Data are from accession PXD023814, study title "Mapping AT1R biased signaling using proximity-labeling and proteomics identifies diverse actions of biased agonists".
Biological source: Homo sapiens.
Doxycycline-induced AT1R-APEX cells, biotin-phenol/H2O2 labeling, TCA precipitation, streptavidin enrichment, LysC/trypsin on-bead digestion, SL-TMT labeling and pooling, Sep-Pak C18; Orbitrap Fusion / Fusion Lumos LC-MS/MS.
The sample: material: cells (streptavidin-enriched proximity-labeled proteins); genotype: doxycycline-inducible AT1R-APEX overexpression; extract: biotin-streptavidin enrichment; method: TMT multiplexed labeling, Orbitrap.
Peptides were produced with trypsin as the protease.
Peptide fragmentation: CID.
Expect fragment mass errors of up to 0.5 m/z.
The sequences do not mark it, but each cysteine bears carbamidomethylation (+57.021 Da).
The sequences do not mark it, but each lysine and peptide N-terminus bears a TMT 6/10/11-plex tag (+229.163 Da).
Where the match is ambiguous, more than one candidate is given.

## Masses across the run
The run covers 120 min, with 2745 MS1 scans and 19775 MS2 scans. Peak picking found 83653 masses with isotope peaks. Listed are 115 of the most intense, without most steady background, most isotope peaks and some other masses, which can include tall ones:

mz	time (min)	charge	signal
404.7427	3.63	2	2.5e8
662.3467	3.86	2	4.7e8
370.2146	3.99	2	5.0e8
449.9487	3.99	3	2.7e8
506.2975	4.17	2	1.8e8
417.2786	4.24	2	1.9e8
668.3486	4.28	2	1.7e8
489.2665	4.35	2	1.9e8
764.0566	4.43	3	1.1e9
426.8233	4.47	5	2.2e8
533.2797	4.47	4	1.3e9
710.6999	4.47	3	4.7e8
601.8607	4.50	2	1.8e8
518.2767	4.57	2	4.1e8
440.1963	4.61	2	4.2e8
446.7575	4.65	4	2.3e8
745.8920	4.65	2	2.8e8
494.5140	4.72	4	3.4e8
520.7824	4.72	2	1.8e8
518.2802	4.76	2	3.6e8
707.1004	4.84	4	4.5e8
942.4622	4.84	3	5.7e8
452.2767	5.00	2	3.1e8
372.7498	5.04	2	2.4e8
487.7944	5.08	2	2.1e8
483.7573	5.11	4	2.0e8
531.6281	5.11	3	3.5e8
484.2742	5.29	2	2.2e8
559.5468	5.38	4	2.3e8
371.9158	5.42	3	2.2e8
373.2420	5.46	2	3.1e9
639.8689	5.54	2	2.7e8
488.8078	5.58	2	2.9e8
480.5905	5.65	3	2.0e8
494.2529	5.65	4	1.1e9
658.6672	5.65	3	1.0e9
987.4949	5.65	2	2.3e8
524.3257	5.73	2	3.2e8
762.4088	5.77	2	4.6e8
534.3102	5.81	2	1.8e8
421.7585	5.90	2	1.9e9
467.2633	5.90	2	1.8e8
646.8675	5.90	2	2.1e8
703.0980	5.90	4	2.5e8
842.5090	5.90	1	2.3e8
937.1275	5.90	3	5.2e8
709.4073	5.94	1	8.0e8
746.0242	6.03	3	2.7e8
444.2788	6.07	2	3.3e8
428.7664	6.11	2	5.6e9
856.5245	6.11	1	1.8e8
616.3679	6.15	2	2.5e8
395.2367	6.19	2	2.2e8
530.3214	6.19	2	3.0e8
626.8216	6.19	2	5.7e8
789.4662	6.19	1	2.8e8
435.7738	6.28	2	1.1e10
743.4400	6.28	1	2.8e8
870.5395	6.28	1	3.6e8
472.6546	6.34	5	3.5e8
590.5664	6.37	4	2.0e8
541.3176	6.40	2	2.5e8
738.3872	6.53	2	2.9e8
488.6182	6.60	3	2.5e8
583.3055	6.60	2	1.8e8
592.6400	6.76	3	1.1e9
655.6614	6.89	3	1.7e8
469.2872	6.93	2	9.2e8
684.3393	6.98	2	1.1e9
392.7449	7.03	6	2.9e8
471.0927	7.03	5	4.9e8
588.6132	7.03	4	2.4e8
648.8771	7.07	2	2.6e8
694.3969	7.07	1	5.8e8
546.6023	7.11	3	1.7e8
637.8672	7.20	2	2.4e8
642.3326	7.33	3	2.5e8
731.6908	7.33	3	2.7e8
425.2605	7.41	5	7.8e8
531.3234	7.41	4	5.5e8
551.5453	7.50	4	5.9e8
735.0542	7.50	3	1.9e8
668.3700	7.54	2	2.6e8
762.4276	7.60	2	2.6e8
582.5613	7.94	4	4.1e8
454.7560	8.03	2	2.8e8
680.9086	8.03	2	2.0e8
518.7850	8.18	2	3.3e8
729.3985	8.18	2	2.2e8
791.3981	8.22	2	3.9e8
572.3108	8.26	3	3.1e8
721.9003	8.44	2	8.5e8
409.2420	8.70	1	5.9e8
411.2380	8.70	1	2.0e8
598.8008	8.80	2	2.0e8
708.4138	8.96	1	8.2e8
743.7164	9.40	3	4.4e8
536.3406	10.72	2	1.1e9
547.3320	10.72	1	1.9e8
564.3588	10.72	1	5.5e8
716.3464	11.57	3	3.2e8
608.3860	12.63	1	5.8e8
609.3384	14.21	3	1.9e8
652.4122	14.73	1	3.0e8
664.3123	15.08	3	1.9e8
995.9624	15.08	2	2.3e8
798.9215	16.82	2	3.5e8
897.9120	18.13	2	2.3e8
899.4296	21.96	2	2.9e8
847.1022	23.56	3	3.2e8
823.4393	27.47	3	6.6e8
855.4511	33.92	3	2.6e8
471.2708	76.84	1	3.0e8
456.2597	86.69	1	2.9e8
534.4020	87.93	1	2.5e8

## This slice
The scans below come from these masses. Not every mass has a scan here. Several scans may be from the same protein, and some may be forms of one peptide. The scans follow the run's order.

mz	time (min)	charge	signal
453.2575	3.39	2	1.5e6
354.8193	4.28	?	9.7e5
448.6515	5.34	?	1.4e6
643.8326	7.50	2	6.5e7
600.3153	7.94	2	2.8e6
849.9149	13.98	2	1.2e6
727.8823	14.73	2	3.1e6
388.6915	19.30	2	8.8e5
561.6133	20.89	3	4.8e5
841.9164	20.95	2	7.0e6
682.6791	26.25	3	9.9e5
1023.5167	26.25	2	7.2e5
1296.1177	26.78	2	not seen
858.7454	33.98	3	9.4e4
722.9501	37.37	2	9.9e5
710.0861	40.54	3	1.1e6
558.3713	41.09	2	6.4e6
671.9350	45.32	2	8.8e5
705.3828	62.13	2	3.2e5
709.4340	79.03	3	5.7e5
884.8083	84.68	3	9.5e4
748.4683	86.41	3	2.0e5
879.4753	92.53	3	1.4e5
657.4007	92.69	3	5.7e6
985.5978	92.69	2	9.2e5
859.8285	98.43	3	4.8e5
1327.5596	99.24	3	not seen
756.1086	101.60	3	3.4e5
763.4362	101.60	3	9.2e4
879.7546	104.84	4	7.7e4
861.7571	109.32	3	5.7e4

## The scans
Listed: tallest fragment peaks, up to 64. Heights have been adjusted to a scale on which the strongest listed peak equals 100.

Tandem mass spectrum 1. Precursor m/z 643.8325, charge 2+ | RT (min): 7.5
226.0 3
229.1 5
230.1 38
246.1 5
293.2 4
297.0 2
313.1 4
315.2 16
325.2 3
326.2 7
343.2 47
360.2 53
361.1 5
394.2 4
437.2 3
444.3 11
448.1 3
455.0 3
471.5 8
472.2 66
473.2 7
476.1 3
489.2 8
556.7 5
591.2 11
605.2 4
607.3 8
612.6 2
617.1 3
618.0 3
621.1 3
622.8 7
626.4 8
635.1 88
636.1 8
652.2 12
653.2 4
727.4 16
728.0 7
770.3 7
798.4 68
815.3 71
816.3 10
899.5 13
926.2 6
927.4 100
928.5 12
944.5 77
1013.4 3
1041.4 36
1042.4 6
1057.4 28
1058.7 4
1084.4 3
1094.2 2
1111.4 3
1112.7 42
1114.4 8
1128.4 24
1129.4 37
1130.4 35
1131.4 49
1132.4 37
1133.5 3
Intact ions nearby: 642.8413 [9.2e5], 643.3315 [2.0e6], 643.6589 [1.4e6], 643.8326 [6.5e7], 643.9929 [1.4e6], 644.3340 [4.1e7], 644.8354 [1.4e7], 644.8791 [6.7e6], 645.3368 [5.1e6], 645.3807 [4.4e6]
Candidate: LEYYENAR
Certainty: secure
Explained peaks:
246.1  y2
360.2  y3
489.2  y4
652.2  y5
815.3  y6
944.5  y7
343.2  b1
472.2  b2
798.4  b4
927.4  b5
1041.4  b6
229.1  y2-NH3
315.2  a1
444.3  a2
607.3  a3
899.5  a5
635.1  precursor-H2O^2
361.1  y3 isotope
473.2  b2 isotope
653.2  y5 isotope
816.3  y6 isotope
928.5  b5 isotope
1042.4  b6 isotope

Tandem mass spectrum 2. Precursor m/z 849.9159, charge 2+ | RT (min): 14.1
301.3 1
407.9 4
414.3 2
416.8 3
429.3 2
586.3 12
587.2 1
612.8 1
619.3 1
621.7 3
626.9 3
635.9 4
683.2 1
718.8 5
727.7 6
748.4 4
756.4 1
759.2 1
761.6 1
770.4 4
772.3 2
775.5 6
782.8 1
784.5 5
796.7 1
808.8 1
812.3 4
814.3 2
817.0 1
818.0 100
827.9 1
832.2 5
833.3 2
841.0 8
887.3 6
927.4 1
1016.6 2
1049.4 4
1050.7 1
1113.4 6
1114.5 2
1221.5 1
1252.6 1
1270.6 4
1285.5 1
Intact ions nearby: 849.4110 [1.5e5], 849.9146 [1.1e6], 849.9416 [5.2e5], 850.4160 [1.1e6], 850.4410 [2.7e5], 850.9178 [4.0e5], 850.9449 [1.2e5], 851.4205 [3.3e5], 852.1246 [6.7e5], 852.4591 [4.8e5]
Candidate: AIGDGEDEM(ox)LFTR
Certainty: secure
Explained peaks:
812.3  y6
1113.4  y9
586.3  b4
772.3  b6
887.3  b7
841.0  precursor-H2O^2
587.2  b4 isotope
1114.5  y9 isotope

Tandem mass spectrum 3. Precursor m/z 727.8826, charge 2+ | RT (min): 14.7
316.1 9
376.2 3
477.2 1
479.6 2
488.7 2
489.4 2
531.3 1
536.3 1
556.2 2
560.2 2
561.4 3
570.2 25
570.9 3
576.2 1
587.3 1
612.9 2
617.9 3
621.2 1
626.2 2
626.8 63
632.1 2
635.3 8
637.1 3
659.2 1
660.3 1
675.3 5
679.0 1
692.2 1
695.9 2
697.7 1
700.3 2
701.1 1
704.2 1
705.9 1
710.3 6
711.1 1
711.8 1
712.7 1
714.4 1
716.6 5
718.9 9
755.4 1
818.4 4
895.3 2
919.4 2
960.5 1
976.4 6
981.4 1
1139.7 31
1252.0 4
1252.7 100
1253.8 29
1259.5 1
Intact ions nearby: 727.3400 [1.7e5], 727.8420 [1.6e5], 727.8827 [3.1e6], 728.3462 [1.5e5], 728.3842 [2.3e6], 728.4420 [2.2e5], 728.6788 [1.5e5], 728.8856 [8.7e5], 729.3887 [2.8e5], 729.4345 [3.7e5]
Candidate: SLTTGETGYIPS
Certainty: secure
Explained peaks:
316.1  y3
637.1  y6
818.4  b6
919.4  b7
976.4  b8
1139.7  b9
1252.7  b10
718.9  precursor-H2O^2
1253.8  b10 isotope

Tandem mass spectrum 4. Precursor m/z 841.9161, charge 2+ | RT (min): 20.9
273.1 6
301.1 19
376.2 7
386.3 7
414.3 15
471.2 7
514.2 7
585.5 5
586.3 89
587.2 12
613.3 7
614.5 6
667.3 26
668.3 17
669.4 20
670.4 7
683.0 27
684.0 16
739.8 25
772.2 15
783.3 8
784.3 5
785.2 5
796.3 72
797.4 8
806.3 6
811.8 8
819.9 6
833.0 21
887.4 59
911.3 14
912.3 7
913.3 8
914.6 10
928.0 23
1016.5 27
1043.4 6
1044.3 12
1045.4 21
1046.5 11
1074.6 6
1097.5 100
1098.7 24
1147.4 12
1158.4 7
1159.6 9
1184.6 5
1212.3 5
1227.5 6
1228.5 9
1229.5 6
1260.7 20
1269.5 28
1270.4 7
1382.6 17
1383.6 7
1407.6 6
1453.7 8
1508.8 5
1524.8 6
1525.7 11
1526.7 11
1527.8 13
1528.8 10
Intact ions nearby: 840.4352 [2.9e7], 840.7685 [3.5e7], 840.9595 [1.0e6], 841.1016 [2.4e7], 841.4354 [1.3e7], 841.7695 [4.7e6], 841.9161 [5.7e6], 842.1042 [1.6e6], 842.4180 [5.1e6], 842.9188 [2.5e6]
Relative to scan 2, the neutral mass is about 16.00 Da lighter. Recurring here: that scan's b4 and b7. Moved by the same mass: that scan's y6 to 796.3, y9 to 1097.5.
Candidate: AIGDGEDEMLFTR
Certainty: secure
Explained peaks:
667.3  y5
796.3  y6
911.3  y7
1097.5  y9
1269.5  y11
1382.6  y12
301.1  b1
414.3  b2
471.2  b3
586.3  b4
887.4  b7
1016.5  b8
1147.4  b9
1260.7  b10
1407.6  b11
1508.8  b12
683.0  y12-H2O^2
273.1  a1
386.3  a2
833.0  precursor-H2O^2
587.2  b4 isotope
797.4  y6 isotope
912.3  y7 isotope
1270.4  y11 isotope
1383.6  y12 isotope

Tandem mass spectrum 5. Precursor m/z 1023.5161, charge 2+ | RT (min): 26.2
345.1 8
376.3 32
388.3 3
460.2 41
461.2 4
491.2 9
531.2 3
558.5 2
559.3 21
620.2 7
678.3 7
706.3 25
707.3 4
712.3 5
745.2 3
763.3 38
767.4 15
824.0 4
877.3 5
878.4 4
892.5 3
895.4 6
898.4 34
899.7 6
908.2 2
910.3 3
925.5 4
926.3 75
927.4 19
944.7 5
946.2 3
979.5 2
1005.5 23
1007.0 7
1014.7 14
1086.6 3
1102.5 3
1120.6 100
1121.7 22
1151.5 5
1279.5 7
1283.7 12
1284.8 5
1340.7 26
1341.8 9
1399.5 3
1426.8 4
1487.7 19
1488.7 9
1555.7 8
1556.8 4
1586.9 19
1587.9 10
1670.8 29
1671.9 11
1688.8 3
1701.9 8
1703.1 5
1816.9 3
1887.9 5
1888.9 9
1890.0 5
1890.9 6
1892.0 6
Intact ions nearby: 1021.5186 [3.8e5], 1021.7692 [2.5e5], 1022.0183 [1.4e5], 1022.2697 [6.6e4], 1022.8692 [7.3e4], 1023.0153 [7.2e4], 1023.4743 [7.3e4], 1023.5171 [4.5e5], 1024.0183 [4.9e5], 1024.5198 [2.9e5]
Candidate: DDVFGYPQQFEDK
Certainty: secure
Explained peaks:
376.3  y1
491.2  y2
620.2  y3
767.4  y4
895.4  y5
1120.6  y7
1283.7  y8
1340.7  y9
1487.7  y10
1586.9  y11
1701.9  y12
345.1  b1
460.2  b2
559.3  b3
706.3  b4
763.3  b5
926.3  b6
1151.5  b8
1426.8  b10
1555.7  b11
1670.8  b12
1102.5  y7-H2O
531.2  a3
678.3  a4
1005.5  b7-H2O or y6-H2O
1014.7  precursor-H2O^2
461.2  b2 isotope
707.3  b4 isotope
927.4  b6 isotope
1121.7  y7 isotope
1284.8  y8 isotope
1341.8  y9 isotope
1488.7  y10 isotope
1556.8  b11 isotope
1587.9  y11 isotope
1671.9  b12 isotope
1703.1  y12 isotope

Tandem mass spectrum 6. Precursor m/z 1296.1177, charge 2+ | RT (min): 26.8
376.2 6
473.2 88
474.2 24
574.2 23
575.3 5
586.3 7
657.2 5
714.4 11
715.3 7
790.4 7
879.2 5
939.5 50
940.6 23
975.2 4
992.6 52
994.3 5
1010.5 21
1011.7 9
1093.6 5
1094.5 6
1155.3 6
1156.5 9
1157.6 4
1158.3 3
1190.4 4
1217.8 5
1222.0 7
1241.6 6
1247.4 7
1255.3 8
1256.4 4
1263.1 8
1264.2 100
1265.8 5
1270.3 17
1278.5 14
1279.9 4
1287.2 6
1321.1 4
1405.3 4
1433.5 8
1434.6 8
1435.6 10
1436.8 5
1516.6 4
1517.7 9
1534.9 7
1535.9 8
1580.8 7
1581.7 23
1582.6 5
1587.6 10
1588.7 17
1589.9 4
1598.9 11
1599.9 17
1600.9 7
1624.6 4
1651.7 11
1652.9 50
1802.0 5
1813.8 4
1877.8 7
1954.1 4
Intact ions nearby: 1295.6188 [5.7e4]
Candidate: DNDSESDYMFM(ox)APGAGAIPK via the M+1 peak
Certainty: secure
Explained peaks:
376.2  y1
473.2  y2
586.3  y3
657.2  y4
714.4  y5
939.5  y8
1010.5  y9
1435.6  y12
1598.9  y13
574.2  b3
790.4  b5
1155.3  b8
1433.5  b10
1651.7  b12
1581.7  y13-NH3
975.2  b7-NH3
992.6  y9-H2O or b7
474.2  y2 isotope
575.3  b3 isotope
940.6  y8 isotope
1011.7  y9 isotope
1434.6  b10 isotope
1582.6  y13-NH3 isotope

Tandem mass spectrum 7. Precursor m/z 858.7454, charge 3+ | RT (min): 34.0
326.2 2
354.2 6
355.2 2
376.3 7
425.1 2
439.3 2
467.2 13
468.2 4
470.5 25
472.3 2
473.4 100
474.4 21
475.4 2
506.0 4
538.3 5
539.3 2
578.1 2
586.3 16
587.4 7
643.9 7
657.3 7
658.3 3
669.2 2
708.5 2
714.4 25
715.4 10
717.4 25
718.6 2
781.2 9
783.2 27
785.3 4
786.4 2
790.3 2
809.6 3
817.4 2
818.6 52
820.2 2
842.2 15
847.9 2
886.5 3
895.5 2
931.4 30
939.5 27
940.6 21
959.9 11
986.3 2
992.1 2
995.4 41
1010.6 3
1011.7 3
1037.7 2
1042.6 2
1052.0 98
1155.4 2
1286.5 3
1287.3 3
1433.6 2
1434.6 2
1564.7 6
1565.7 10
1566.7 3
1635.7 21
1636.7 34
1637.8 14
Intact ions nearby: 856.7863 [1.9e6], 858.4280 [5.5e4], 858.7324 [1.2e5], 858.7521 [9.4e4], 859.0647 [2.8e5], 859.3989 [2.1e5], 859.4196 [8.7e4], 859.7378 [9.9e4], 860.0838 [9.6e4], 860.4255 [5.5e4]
Candidate: DNDSESDYMFMAPGAGAIPK
Certainty: secure
Explained peaks:
376.3  y1
473.4  y2
586.3  y3
657.3  y4
714.4  y5
785.3  y6
842.2  y7
939.5  y8
470.5  y8^2
1010.6  y9
506.0  y9^2
790.3  b5
1155.4  b8
1286.5  b9
1433.6  b10
717.4  b10^2
1564.7  b11
1635.7  b12
818.6  b12^2
931.4  b15^2
959.9  b16^2
995.4  b17^2
1565.7  y13-NH3
886.5  b14-H2O^2
1042.6  b18-H2O^2
474.4  y2 isotope
587.4  y3 isotope
658.3  y4 isotope
715.4  y5 isotope
786.4  y6 isotope
1287.3  b9 isotope
1434.6  b10 isotope
1566.7  y13-NH3 isotope

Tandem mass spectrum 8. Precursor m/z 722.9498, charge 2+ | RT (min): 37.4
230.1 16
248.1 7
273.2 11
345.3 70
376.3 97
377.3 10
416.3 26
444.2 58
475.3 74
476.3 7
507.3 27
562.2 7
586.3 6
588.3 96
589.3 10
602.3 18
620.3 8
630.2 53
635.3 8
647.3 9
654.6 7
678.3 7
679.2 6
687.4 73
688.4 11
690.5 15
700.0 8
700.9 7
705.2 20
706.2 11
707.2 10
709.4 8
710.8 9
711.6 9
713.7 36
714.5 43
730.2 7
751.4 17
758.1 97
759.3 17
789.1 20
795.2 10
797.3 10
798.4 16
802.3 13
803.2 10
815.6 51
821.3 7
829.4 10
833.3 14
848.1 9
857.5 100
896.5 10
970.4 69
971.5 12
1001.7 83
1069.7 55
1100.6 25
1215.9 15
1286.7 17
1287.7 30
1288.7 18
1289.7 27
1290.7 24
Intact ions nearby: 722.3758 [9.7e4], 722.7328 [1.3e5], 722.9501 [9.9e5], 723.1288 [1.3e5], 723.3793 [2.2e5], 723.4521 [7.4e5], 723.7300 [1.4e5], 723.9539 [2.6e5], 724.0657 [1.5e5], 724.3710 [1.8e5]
Candidate: DVWQVIVK
Certainty: secure
Explained peaks:
376.3  y1
475.3  y2
588.3  y3
687.4  y4
815.6  y5
1001.7  y6
1100.6  y7
345.3  b1
444.2  b2
630.2  b3
758.1  b4
857.5  b5
970.4  b6
1069.7  b7
798.4  y5-NH3
416.3  a2
602.3  a3
730.2  a4
713.7  precursor-H2O^2
377.3  y1 isotope
476.3  y2 isotope
589.3  y3 isotope
688.4  y4 isotope
759.3  b4 isotope
971.5  b6 isotope

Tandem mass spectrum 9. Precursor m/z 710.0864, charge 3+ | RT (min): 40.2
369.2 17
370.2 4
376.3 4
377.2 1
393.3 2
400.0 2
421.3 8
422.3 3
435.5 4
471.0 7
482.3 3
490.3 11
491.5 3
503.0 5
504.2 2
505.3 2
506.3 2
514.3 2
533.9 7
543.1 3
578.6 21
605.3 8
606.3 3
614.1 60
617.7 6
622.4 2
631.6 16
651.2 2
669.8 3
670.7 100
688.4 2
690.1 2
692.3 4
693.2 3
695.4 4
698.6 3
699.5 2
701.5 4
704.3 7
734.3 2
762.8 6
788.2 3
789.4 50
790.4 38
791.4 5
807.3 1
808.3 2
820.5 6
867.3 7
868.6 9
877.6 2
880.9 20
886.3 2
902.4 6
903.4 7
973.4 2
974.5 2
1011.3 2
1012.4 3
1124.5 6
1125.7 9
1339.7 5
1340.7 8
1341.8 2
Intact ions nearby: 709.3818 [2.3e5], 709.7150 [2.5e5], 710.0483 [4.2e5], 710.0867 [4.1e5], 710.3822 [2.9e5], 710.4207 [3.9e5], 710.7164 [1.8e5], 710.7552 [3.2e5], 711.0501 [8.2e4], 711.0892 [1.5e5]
Candidate: AAAAAAAAAASGAAIPPLIPPR
Certainty: probable
Explained peaks:
369.2  y3
482.3  y4
789.4  y7
902.4  y8
701.5  y15^2
578.6  b13^2
614.1  b14^2
1339.7  b15
670.7  b15^2
880.9  b19^2
370.2  y3 isotope

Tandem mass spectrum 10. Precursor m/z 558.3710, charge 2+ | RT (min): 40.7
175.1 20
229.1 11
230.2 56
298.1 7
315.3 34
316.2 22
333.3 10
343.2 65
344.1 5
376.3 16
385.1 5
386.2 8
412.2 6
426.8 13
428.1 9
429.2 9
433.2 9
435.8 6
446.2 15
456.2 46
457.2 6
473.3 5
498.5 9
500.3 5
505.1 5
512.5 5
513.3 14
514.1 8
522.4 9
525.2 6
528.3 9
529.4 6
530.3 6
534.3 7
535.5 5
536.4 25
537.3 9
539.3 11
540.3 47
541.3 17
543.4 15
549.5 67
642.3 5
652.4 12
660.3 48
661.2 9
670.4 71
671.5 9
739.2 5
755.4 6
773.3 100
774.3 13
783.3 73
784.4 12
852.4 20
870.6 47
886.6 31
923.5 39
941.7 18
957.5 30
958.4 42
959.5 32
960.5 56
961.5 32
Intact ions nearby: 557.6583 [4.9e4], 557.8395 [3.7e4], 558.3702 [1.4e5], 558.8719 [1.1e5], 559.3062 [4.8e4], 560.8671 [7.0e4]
Candidate: LLTLLSAR
Certainty: secure
Explained peaks:
175.1  y1
446.2  y4
660.3  y6
773.3  y7
343.2  b1
456.2  b2
670.4  b4
783.3  b5
870.6  b6
229.1  y2-NH3
642.3  y6-H2O
539.3  b3-H2O
652.4  b4-H2O
852.4  b6-H2O
923.5  b7-H2O
315.3  a1
428.1  a2 or y4-H2O
549.5  precursor-H2O^2
457.2  b2 isotope
661.2  y6 isotope
671.5  b4 isotope
774.3  y7 isotope
784.4  b5 isotope

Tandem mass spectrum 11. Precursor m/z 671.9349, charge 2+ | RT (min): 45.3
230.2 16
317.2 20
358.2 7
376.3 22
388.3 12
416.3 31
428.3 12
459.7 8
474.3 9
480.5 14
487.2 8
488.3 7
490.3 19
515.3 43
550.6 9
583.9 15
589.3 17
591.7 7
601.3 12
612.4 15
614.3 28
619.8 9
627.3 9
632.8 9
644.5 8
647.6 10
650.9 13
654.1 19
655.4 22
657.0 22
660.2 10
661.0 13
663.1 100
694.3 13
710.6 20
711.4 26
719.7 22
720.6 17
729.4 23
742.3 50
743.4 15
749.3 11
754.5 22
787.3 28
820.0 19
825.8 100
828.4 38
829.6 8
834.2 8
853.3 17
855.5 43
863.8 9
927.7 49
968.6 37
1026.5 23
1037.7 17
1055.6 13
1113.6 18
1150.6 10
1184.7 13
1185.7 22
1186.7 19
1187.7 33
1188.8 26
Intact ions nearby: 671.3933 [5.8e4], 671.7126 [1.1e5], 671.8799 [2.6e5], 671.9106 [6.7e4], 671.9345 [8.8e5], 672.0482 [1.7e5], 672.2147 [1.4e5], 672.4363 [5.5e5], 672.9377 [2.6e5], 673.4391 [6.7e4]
Candidate: SVVVQLLSIR
Certainty: secure
Explained peaks:
601.3  y5
729.4  y6
828.4  y7
927.7  y8
1026.5  y9
317.2  b1
416.3  b2
515.3  b3
614.3  b4
742.3  b5
855.5  b6
968.6  b7
1055.6  b8
358.2  y3-NH3
711.4  y6-H2O
1037.7  b8-H2O
1150.6  b9-H2O
388.3  a2
487.2  a3
663.1  precursor-H2O^2
743.4  b5 isotope
829.6  y7 isotope

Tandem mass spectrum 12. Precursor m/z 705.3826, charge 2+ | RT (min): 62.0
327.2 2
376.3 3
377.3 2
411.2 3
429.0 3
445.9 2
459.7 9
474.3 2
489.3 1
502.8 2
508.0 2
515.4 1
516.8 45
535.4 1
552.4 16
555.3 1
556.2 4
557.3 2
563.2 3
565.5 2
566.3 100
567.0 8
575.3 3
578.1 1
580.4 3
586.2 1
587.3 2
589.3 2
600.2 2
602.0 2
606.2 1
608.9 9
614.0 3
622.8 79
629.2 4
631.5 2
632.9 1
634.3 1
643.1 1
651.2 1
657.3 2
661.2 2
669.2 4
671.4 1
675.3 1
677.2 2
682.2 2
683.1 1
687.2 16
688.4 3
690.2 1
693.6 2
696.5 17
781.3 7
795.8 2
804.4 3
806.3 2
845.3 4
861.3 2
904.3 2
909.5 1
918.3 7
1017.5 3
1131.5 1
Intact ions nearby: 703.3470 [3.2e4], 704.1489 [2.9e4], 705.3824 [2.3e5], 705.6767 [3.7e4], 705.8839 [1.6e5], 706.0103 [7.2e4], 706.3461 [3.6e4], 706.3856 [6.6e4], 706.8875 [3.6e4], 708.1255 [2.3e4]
Candidate: FWFAHNVLF
Certainty: secure
Explained peaks:
629.2  y5
563.2  b2
781.3  b4
918.3  b5
459.7  b5^2
516.8  b6^2
566.3  b7^2
622.8  b8^2
696.5  precursor-H2O^2

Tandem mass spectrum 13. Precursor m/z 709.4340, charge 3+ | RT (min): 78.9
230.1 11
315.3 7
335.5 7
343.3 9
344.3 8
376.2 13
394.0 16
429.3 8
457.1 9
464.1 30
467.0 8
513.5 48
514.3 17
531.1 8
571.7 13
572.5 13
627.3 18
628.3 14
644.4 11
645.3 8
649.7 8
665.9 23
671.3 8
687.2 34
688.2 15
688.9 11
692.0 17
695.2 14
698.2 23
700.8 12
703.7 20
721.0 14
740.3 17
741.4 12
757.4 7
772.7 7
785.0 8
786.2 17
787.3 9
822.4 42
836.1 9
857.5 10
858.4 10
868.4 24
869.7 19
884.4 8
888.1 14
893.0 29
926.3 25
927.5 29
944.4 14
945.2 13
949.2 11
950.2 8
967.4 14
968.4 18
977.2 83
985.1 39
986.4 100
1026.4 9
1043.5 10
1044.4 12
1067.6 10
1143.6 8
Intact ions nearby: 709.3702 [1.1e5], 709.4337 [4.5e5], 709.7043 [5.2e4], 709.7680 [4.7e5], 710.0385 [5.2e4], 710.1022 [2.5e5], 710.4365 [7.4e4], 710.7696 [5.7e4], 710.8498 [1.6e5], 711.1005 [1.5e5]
Candidate: LNTEVASVVVQLLSIRR
Certainty: secure
Explained peaks:
531.1  y4
644.4  y5
757.4  y6
671.3  y12^2
785.0  y14^2
343.3  b1
457.1  b2
687.2  b4
786.2  b5
857.5  b6
944.4  b7
1043.5  b8
571.7  b9^2
740.3  y6-NH3
868.4  y7-NH3
926.3  b7-H2O
927.5  b7-NH3
513.5  b8-H2O^2
315.3  a1
429.3  a2 or b6^2
688.2  b4 isotope
787.3  b5 isotope

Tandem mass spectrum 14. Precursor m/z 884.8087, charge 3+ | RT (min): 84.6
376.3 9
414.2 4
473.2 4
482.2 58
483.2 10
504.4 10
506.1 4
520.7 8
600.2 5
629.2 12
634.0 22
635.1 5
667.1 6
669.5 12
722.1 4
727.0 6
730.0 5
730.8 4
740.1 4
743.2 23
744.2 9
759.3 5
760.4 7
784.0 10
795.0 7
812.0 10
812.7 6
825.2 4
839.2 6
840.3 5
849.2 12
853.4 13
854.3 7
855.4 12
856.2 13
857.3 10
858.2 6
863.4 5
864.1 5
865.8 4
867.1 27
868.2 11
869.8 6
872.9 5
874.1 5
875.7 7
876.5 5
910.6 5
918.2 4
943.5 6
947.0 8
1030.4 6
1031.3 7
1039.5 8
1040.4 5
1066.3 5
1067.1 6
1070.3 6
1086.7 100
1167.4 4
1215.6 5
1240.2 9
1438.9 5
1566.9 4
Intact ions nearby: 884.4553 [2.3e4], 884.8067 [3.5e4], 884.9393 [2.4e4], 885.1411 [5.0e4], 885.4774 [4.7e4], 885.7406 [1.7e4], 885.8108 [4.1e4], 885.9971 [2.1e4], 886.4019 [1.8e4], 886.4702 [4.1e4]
Candidate: YISFLWQVADLGSSLNM(ox)PPLR
Certainty: secure
Explained peaks:
482.2  y4
629.2  y5
856.2  y7
943.5  y8
506.1  b2
853.4  b5
1039.5  b6
1167.4  b7
634.0  b8^2
669.5  b9^2
727.0  b10^2
812.0  b12^2
855.4  b13^2
743.2  y6 or y14^2
947.0  b15-H2O^2 or b15-NH3^2
483.2  y4 isotope
854.3  b5 isotope
1040.4  b6 isotope

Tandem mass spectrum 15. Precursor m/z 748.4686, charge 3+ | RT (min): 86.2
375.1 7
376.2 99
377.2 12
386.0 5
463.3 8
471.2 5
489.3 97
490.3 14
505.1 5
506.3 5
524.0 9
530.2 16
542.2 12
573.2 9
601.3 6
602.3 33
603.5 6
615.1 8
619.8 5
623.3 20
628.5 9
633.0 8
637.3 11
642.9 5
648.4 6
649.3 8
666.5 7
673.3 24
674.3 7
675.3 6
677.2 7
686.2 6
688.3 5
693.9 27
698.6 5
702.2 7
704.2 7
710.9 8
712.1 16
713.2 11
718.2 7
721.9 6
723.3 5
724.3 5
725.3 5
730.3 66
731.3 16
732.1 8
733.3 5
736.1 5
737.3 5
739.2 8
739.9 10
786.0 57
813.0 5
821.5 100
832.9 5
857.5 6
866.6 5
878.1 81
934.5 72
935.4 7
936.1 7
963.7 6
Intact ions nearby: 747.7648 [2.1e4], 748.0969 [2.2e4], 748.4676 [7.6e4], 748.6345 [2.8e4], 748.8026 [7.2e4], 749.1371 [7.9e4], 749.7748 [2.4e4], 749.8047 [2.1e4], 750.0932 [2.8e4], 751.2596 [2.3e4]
Candidate: FINGSALNVQIIAALIK
Certainty: secure
Explained peaks:
376.2  y1
489.3  y2
602.3  y3
857.5  y6
524.0  b8^2
573.2  b9^2
637.3  b10^2
693.9  b11^2
786.0  b13^2
821.5  b14^2
730.3  b5-H2O
628.5  b10-H2O^2
934.5  b16^2 or y16^2
603.5  y3 isotope

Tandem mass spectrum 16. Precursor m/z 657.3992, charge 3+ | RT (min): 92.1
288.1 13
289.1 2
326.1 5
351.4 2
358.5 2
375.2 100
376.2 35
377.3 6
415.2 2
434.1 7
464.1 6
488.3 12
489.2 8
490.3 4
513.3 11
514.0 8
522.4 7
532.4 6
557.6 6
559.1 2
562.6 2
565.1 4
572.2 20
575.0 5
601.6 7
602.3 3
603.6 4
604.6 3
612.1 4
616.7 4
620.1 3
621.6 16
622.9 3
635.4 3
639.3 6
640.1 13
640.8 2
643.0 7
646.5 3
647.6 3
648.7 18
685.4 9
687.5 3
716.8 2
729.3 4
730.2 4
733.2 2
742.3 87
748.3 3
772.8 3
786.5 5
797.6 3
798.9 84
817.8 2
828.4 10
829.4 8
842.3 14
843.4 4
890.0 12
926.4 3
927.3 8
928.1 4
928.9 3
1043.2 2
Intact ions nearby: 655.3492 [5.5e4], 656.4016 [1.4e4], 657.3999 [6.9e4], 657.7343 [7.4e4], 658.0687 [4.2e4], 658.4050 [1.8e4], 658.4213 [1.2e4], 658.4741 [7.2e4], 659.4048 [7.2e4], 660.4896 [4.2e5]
Relative to scan 13, the neutral mass is about 156.10 Da lighter. The peaks in common include scan 13's b4 and b5. Moved by the same mass: that scan's y4 to 375.2 (y3 here), y5 to 488.3 (y4 here).
Candidate: LNTEVASVVVQLLSIR
Certainty: secure
Explained peaks:
288.1  y2
375.2  y3
488.3  y4
729.3  y6
828.4  y7
687.5  b4
786.5  b5
572.2  b9^2
621.6  b10^2
685.4  b11^2
742.3  b12^2
798.9  b13^2
842.3  b14^2
926.4  b7-H2O
513.3  b8-H2O^2
927.3  b7-NH3 or y8
376.2  y3 isotope

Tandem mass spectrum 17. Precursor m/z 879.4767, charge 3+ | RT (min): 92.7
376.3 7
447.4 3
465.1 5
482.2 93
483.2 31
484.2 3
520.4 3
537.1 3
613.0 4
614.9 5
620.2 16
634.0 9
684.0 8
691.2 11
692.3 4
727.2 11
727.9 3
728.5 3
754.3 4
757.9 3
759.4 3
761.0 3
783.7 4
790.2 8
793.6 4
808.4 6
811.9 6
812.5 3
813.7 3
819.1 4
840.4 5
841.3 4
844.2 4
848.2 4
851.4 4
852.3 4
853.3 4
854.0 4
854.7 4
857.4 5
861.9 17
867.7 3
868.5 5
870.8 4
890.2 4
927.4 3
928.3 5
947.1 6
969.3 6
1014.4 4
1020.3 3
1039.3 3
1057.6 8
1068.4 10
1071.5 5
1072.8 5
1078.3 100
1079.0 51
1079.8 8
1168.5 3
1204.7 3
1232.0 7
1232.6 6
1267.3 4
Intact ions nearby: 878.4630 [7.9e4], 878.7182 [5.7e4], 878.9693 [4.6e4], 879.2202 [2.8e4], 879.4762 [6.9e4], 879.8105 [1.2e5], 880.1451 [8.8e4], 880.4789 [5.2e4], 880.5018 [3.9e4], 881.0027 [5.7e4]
Against scan 14, this peptide measures about 16.00 Da lighter. Recurring here: that scan's b8^2 and y4. Moved by the same mass: that scan's y7 to 840.4, y8 to 927.4.
Candidate: YISFLWQVADLGSSLNMPPLR
Certainty: probable
Explained peaks:
482.2  y4
840.4  y7
927.4  y8
1071.5  y10
634.0  b8^2
1078.3  b17^2
727.2  b10^2 or y6
483.2  y4 isotope

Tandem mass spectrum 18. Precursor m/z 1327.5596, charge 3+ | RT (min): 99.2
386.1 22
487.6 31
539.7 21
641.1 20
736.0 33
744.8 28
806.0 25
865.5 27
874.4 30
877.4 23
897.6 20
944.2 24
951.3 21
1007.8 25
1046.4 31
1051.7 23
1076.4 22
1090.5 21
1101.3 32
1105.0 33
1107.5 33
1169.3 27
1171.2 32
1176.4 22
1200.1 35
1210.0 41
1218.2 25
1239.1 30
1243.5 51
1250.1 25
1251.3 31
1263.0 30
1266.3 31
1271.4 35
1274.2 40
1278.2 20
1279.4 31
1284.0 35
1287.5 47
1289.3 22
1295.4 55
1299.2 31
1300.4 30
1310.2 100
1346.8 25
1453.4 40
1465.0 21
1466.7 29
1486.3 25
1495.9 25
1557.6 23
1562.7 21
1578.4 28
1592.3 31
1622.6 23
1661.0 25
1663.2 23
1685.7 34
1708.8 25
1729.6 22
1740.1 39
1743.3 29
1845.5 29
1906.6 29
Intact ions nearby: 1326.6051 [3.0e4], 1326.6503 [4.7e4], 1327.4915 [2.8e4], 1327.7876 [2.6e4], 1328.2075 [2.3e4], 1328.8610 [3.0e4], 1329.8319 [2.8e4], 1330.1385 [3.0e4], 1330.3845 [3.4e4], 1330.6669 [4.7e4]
Candidate: AM(ox)DYSSSSEEVESSEDDEEEGEGGPAEGSRDTPGGR via the M+1 peak
Certainty: uncertain
Explained peaks:
386.1  y4
487.6  y5
944.2  y19^2
1453.4  y28^2
1176.4  b19^2

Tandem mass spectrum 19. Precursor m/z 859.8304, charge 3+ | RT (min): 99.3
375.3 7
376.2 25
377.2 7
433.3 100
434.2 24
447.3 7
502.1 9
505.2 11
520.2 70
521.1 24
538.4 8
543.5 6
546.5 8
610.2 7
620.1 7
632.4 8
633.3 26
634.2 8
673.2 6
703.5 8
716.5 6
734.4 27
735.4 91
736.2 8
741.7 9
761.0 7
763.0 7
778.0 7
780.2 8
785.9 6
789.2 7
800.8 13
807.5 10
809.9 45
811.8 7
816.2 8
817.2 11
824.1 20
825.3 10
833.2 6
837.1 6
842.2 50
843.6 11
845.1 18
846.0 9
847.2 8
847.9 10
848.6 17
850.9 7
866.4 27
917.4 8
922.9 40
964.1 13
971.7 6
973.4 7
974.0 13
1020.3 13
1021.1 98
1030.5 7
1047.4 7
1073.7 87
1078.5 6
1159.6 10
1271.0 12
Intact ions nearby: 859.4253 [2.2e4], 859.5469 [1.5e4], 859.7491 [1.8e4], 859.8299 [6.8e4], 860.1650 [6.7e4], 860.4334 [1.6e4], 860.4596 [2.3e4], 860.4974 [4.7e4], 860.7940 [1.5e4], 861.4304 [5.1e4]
Candidate: FQQMDVLEGLNLLITISGK
Certainty: secure
Explained peaks:
376.2  y1
433.3  y2
520.2  y3
734.4  y5
1073.7  y8
377.2  b1
505.2  b2
809.9  b12^2
866.4  b13^2
922.9  b14^2
633.3  b3 or y4
964.1  b15-H2O^2 or y16-H2O^2
434.2  y2 isotope
521.1  y3 isotope

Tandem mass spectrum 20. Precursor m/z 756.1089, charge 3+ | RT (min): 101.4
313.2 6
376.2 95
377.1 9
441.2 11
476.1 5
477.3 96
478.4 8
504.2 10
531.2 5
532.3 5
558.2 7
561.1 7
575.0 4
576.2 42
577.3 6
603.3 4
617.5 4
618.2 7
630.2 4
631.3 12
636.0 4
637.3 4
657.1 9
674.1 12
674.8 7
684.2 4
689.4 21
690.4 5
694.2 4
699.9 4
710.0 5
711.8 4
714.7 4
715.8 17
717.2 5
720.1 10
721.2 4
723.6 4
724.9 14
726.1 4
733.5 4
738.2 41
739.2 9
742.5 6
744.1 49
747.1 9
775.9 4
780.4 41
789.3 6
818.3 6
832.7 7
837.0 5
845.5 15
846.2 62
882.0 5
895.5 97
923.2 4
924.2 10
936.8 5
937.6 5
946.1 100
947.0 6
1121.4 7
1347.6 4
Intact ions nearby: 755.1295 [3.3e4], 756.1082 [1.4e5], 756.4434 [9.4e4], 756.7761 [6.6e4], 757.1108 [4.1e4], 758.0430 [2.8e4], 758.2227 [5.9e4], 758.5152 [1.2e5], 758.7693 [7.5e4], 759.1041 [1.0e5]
Candidate: SDVWSFGILLTELVTK
Certainty: secure
Explained peaks:
376.2  y1
477.3  y2
576.2  y3
689.4  y4
531.2  b3
717.2  b4
1347.6  b10
674.1  b10^2
724.9  b11^2
846.2  b13^2
895.5  b14^2
946.1  b15^2
558.2  y3-H2O
715.8  b11-H2O^2
780.4  b12-H2O^2
377.1  y1 isotope
478.4  y2 isotope
577.3  y3 isotope
690.4  y4 isotope

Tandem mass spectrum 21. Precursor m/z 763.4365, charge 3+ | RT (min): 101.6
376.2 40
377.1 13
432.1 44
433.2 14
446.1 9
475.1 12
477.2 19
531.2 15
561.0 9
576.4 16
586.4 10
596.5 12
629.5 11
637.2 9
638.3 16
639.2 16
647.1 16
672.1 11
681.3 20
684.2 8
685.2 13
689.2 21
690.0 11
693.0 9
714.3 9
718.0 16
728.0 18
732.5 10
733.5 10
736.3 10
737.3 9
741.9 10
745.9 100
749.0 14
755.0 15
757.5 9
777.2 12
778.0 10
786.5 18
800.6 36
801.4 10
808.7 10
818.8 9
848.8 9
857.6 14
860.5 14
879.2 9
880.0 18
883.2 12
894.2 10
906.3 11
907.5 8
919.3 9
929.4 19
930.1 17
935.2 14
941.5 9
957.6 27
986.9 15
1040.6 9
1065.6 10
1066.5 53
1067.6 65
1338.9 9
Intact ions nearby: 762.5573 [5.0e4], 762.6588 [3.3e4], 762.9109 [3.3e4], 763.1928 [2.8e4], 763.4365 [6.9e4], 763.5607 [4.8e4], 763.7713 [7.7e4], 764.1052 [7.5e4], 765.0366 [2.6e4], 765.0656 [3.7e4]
Candidate: unassigned

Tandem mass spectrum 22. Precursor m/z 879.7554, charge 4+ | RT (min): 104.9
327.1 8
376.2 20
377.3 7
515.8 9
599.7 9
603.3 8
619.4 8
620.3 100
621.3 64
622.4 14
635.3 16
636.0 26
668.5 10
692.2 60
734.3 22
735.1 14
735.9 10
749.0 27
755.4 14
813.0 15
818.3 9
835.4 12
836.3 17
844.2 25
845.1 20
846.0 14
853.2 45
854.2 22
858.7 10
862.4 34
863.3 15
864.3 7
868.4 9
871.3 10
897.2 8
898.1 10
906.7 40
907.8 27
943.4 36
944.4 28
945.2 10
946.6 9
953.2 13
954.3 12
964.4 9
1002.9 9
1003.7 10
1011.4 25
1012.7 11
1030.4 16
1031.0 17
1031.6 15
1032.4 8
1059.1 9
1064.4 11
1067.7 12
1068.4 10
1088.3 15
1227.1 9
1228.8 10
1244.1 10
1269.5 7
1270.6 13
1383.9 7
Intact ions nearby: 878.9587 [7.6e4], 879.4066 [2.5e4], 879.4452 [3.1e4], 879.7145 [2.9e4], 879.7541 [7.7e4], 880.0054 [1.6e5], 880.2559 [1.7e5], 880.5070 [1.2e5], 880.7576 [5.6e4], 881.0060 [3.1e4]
Candidate: FLLQLVSPAAILDNSPAFLNVVETNPFK
Certainty: secure
Explained peaks:
376.2  y1
620.3  y3
734.3  y4
835.4  y5
964.4  y6
853.2  y13^2
1011.4  y16^2
1067.7  y17^2
1244.1  y21^2
603.3  b3
943.4  b6
1030.4  b7
1269.5  b10
906.7  b15^2
1064.4  b18^2
1227.1  b21^2
818.3  y5-NH3
897.2  b15-H2O^2
735.1  y4 isotope

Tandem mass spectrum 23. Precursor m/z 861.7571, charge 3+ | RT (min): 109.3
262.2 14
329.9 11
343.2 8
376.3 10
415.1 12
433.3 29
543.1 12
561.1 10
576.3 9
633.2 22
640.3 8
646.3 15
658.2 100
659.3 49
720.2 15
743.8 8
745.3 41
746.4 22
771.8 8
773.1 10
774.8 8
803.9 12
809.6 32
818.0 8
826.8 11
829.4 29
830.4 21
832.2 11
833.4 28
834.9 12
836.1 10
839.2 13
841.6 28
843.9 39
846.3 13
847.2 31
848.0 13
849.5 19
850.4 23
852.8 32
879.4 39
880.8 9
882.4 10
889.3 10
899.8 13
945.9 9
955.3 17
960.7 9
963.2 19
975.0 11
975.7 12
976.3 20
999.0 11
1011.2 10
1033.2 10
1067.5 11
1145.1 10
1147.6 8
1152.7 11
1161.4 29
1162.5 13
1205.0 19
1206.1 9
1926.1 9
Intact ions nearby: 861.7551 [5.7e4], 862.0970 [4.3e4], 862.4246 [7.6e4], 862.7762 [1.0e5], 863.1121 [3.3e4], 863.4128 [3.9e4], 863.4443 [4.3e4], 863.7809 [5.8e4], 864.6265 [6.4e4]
Candidate: LSSEVSGSGSGNFGEEGN(deam)PQGK
Certainty: favoured
Other possibilities: LSSEVSGSGSGN(deam)FGEEGNPQGK (outside chance)
The fragments leave the site open.
Explained peaks, taking the likeliest candidate:
376.3  y1
433.3  y2
658.2  y4
329.9  y4^2
830.4  y6
343.2  b1
745.3  b5
889.3  b7
976.3  b8
720.2  b13^2
963.2  b18^2
640.3  y4-H2O
803.9  b15-H2O^2
646.3  b4 or b12^2
659.3  y4 isotope
746.4  b5 isotope

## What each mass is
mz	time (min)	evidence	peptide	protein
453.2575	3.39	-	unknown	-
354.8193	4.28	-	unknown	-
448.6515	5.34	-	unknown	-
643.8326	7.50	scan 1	LEYYENAR	IRS4
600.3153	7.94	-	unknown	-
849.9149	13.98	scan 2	AIGDGEDEM(ox)LFTR	IRS4
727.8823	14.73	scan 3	SLTTGETGYIPS	FYN
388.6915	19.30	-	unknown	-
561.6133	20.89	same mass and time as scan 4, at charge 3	AIGDGEDEMLFTR	IRS4
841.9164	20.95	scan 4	AIGDGEDEMLFTR	IRS4
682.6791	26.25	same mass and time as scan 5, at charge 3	DDVFGYPQQFEDK	USP9X
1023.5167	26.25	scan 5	DDVFGYPQQFEDK	USP9X
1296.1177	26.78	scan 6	DNDSESDYMFM(ox)APGAGAIPK via the M+1 peak	IRS4
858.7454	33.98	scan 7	DNDSESDYMFMAPGAGAIPK	IRS4
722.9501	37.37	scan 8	DVWQVIVK	IRS4
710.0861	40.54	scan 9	AAAAAAAAAASGAAIPPLIPPR	IRS4
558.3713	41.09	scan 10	LLTLLSAR	IRS4
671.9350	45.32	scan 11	SVVVQLLSIR	IRS4
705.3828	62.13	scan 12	FWFAHNVLF	USP9X
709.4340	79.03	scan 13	LNTEVASVVVQLLSIRR	IRS4
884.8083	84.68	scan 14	YISFLWQVADLGSSLNM(ox)PPLR	USP9X
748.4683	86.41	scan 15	FINGSALNVQIIAALIK	USP9X
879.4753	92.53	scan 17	YISFLWQVADLGSSLNMPPLR	USP9X
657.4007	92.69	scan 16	LNTEVASVVVQLLSIR	IRS4
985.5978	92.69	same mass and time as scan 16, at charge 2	LNTEVASVVVQLLSIR	IRS4
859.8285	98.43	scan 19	FQQMDVLEGLNLLITISGK	MINK1
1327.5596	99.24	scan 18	AM(ox)DYSSSSEEVESSEDDEEEGEGGPAEGSRDTPGGR via the M+1 peak (only a guess)	MINK1, if the peptide is right
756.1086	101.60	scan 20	SDVWSFGILLTELVTK	FYN
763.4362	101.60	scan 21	unknown	-
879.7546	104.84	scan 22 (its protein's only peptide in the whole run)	FLLQLVSPAAILDNSPAFLNVVETNPFK	SASS6 (rests on one peptide)
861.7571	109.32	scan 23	LSSEVSGSGSGNFGEEGN(deam)PQGK (site uncertain)	IRS4

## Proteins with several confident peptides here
- Scans 1, 2, 4, 6, 7, 8, 9, 10, 11, 13, 16 and 23: 10 peptides of Insulin receptor substrate 4 (IRS4, O14654). These scans cover residues 109-116, 124-145, 233-240, 268-284, 351-358, 385-397, 456-477 and 772-791 of its 1257 residues.
- Scans 3 and 20: 2 peptides of Tyrosine-protein kinase Fyn (FYN, P06241). These scans cover residues 124-135 and 447-462 of its 537 residues.
- Scans 5, 12, 14, 15 and 17: 4 peptides of Ubiquitin carboxyl-terminal hydrolase 9X (USP9X, Q93008). These scans cover residues 241-257, 1017-1037, 1615-1627 and 2086-2094 of its 2554 residues.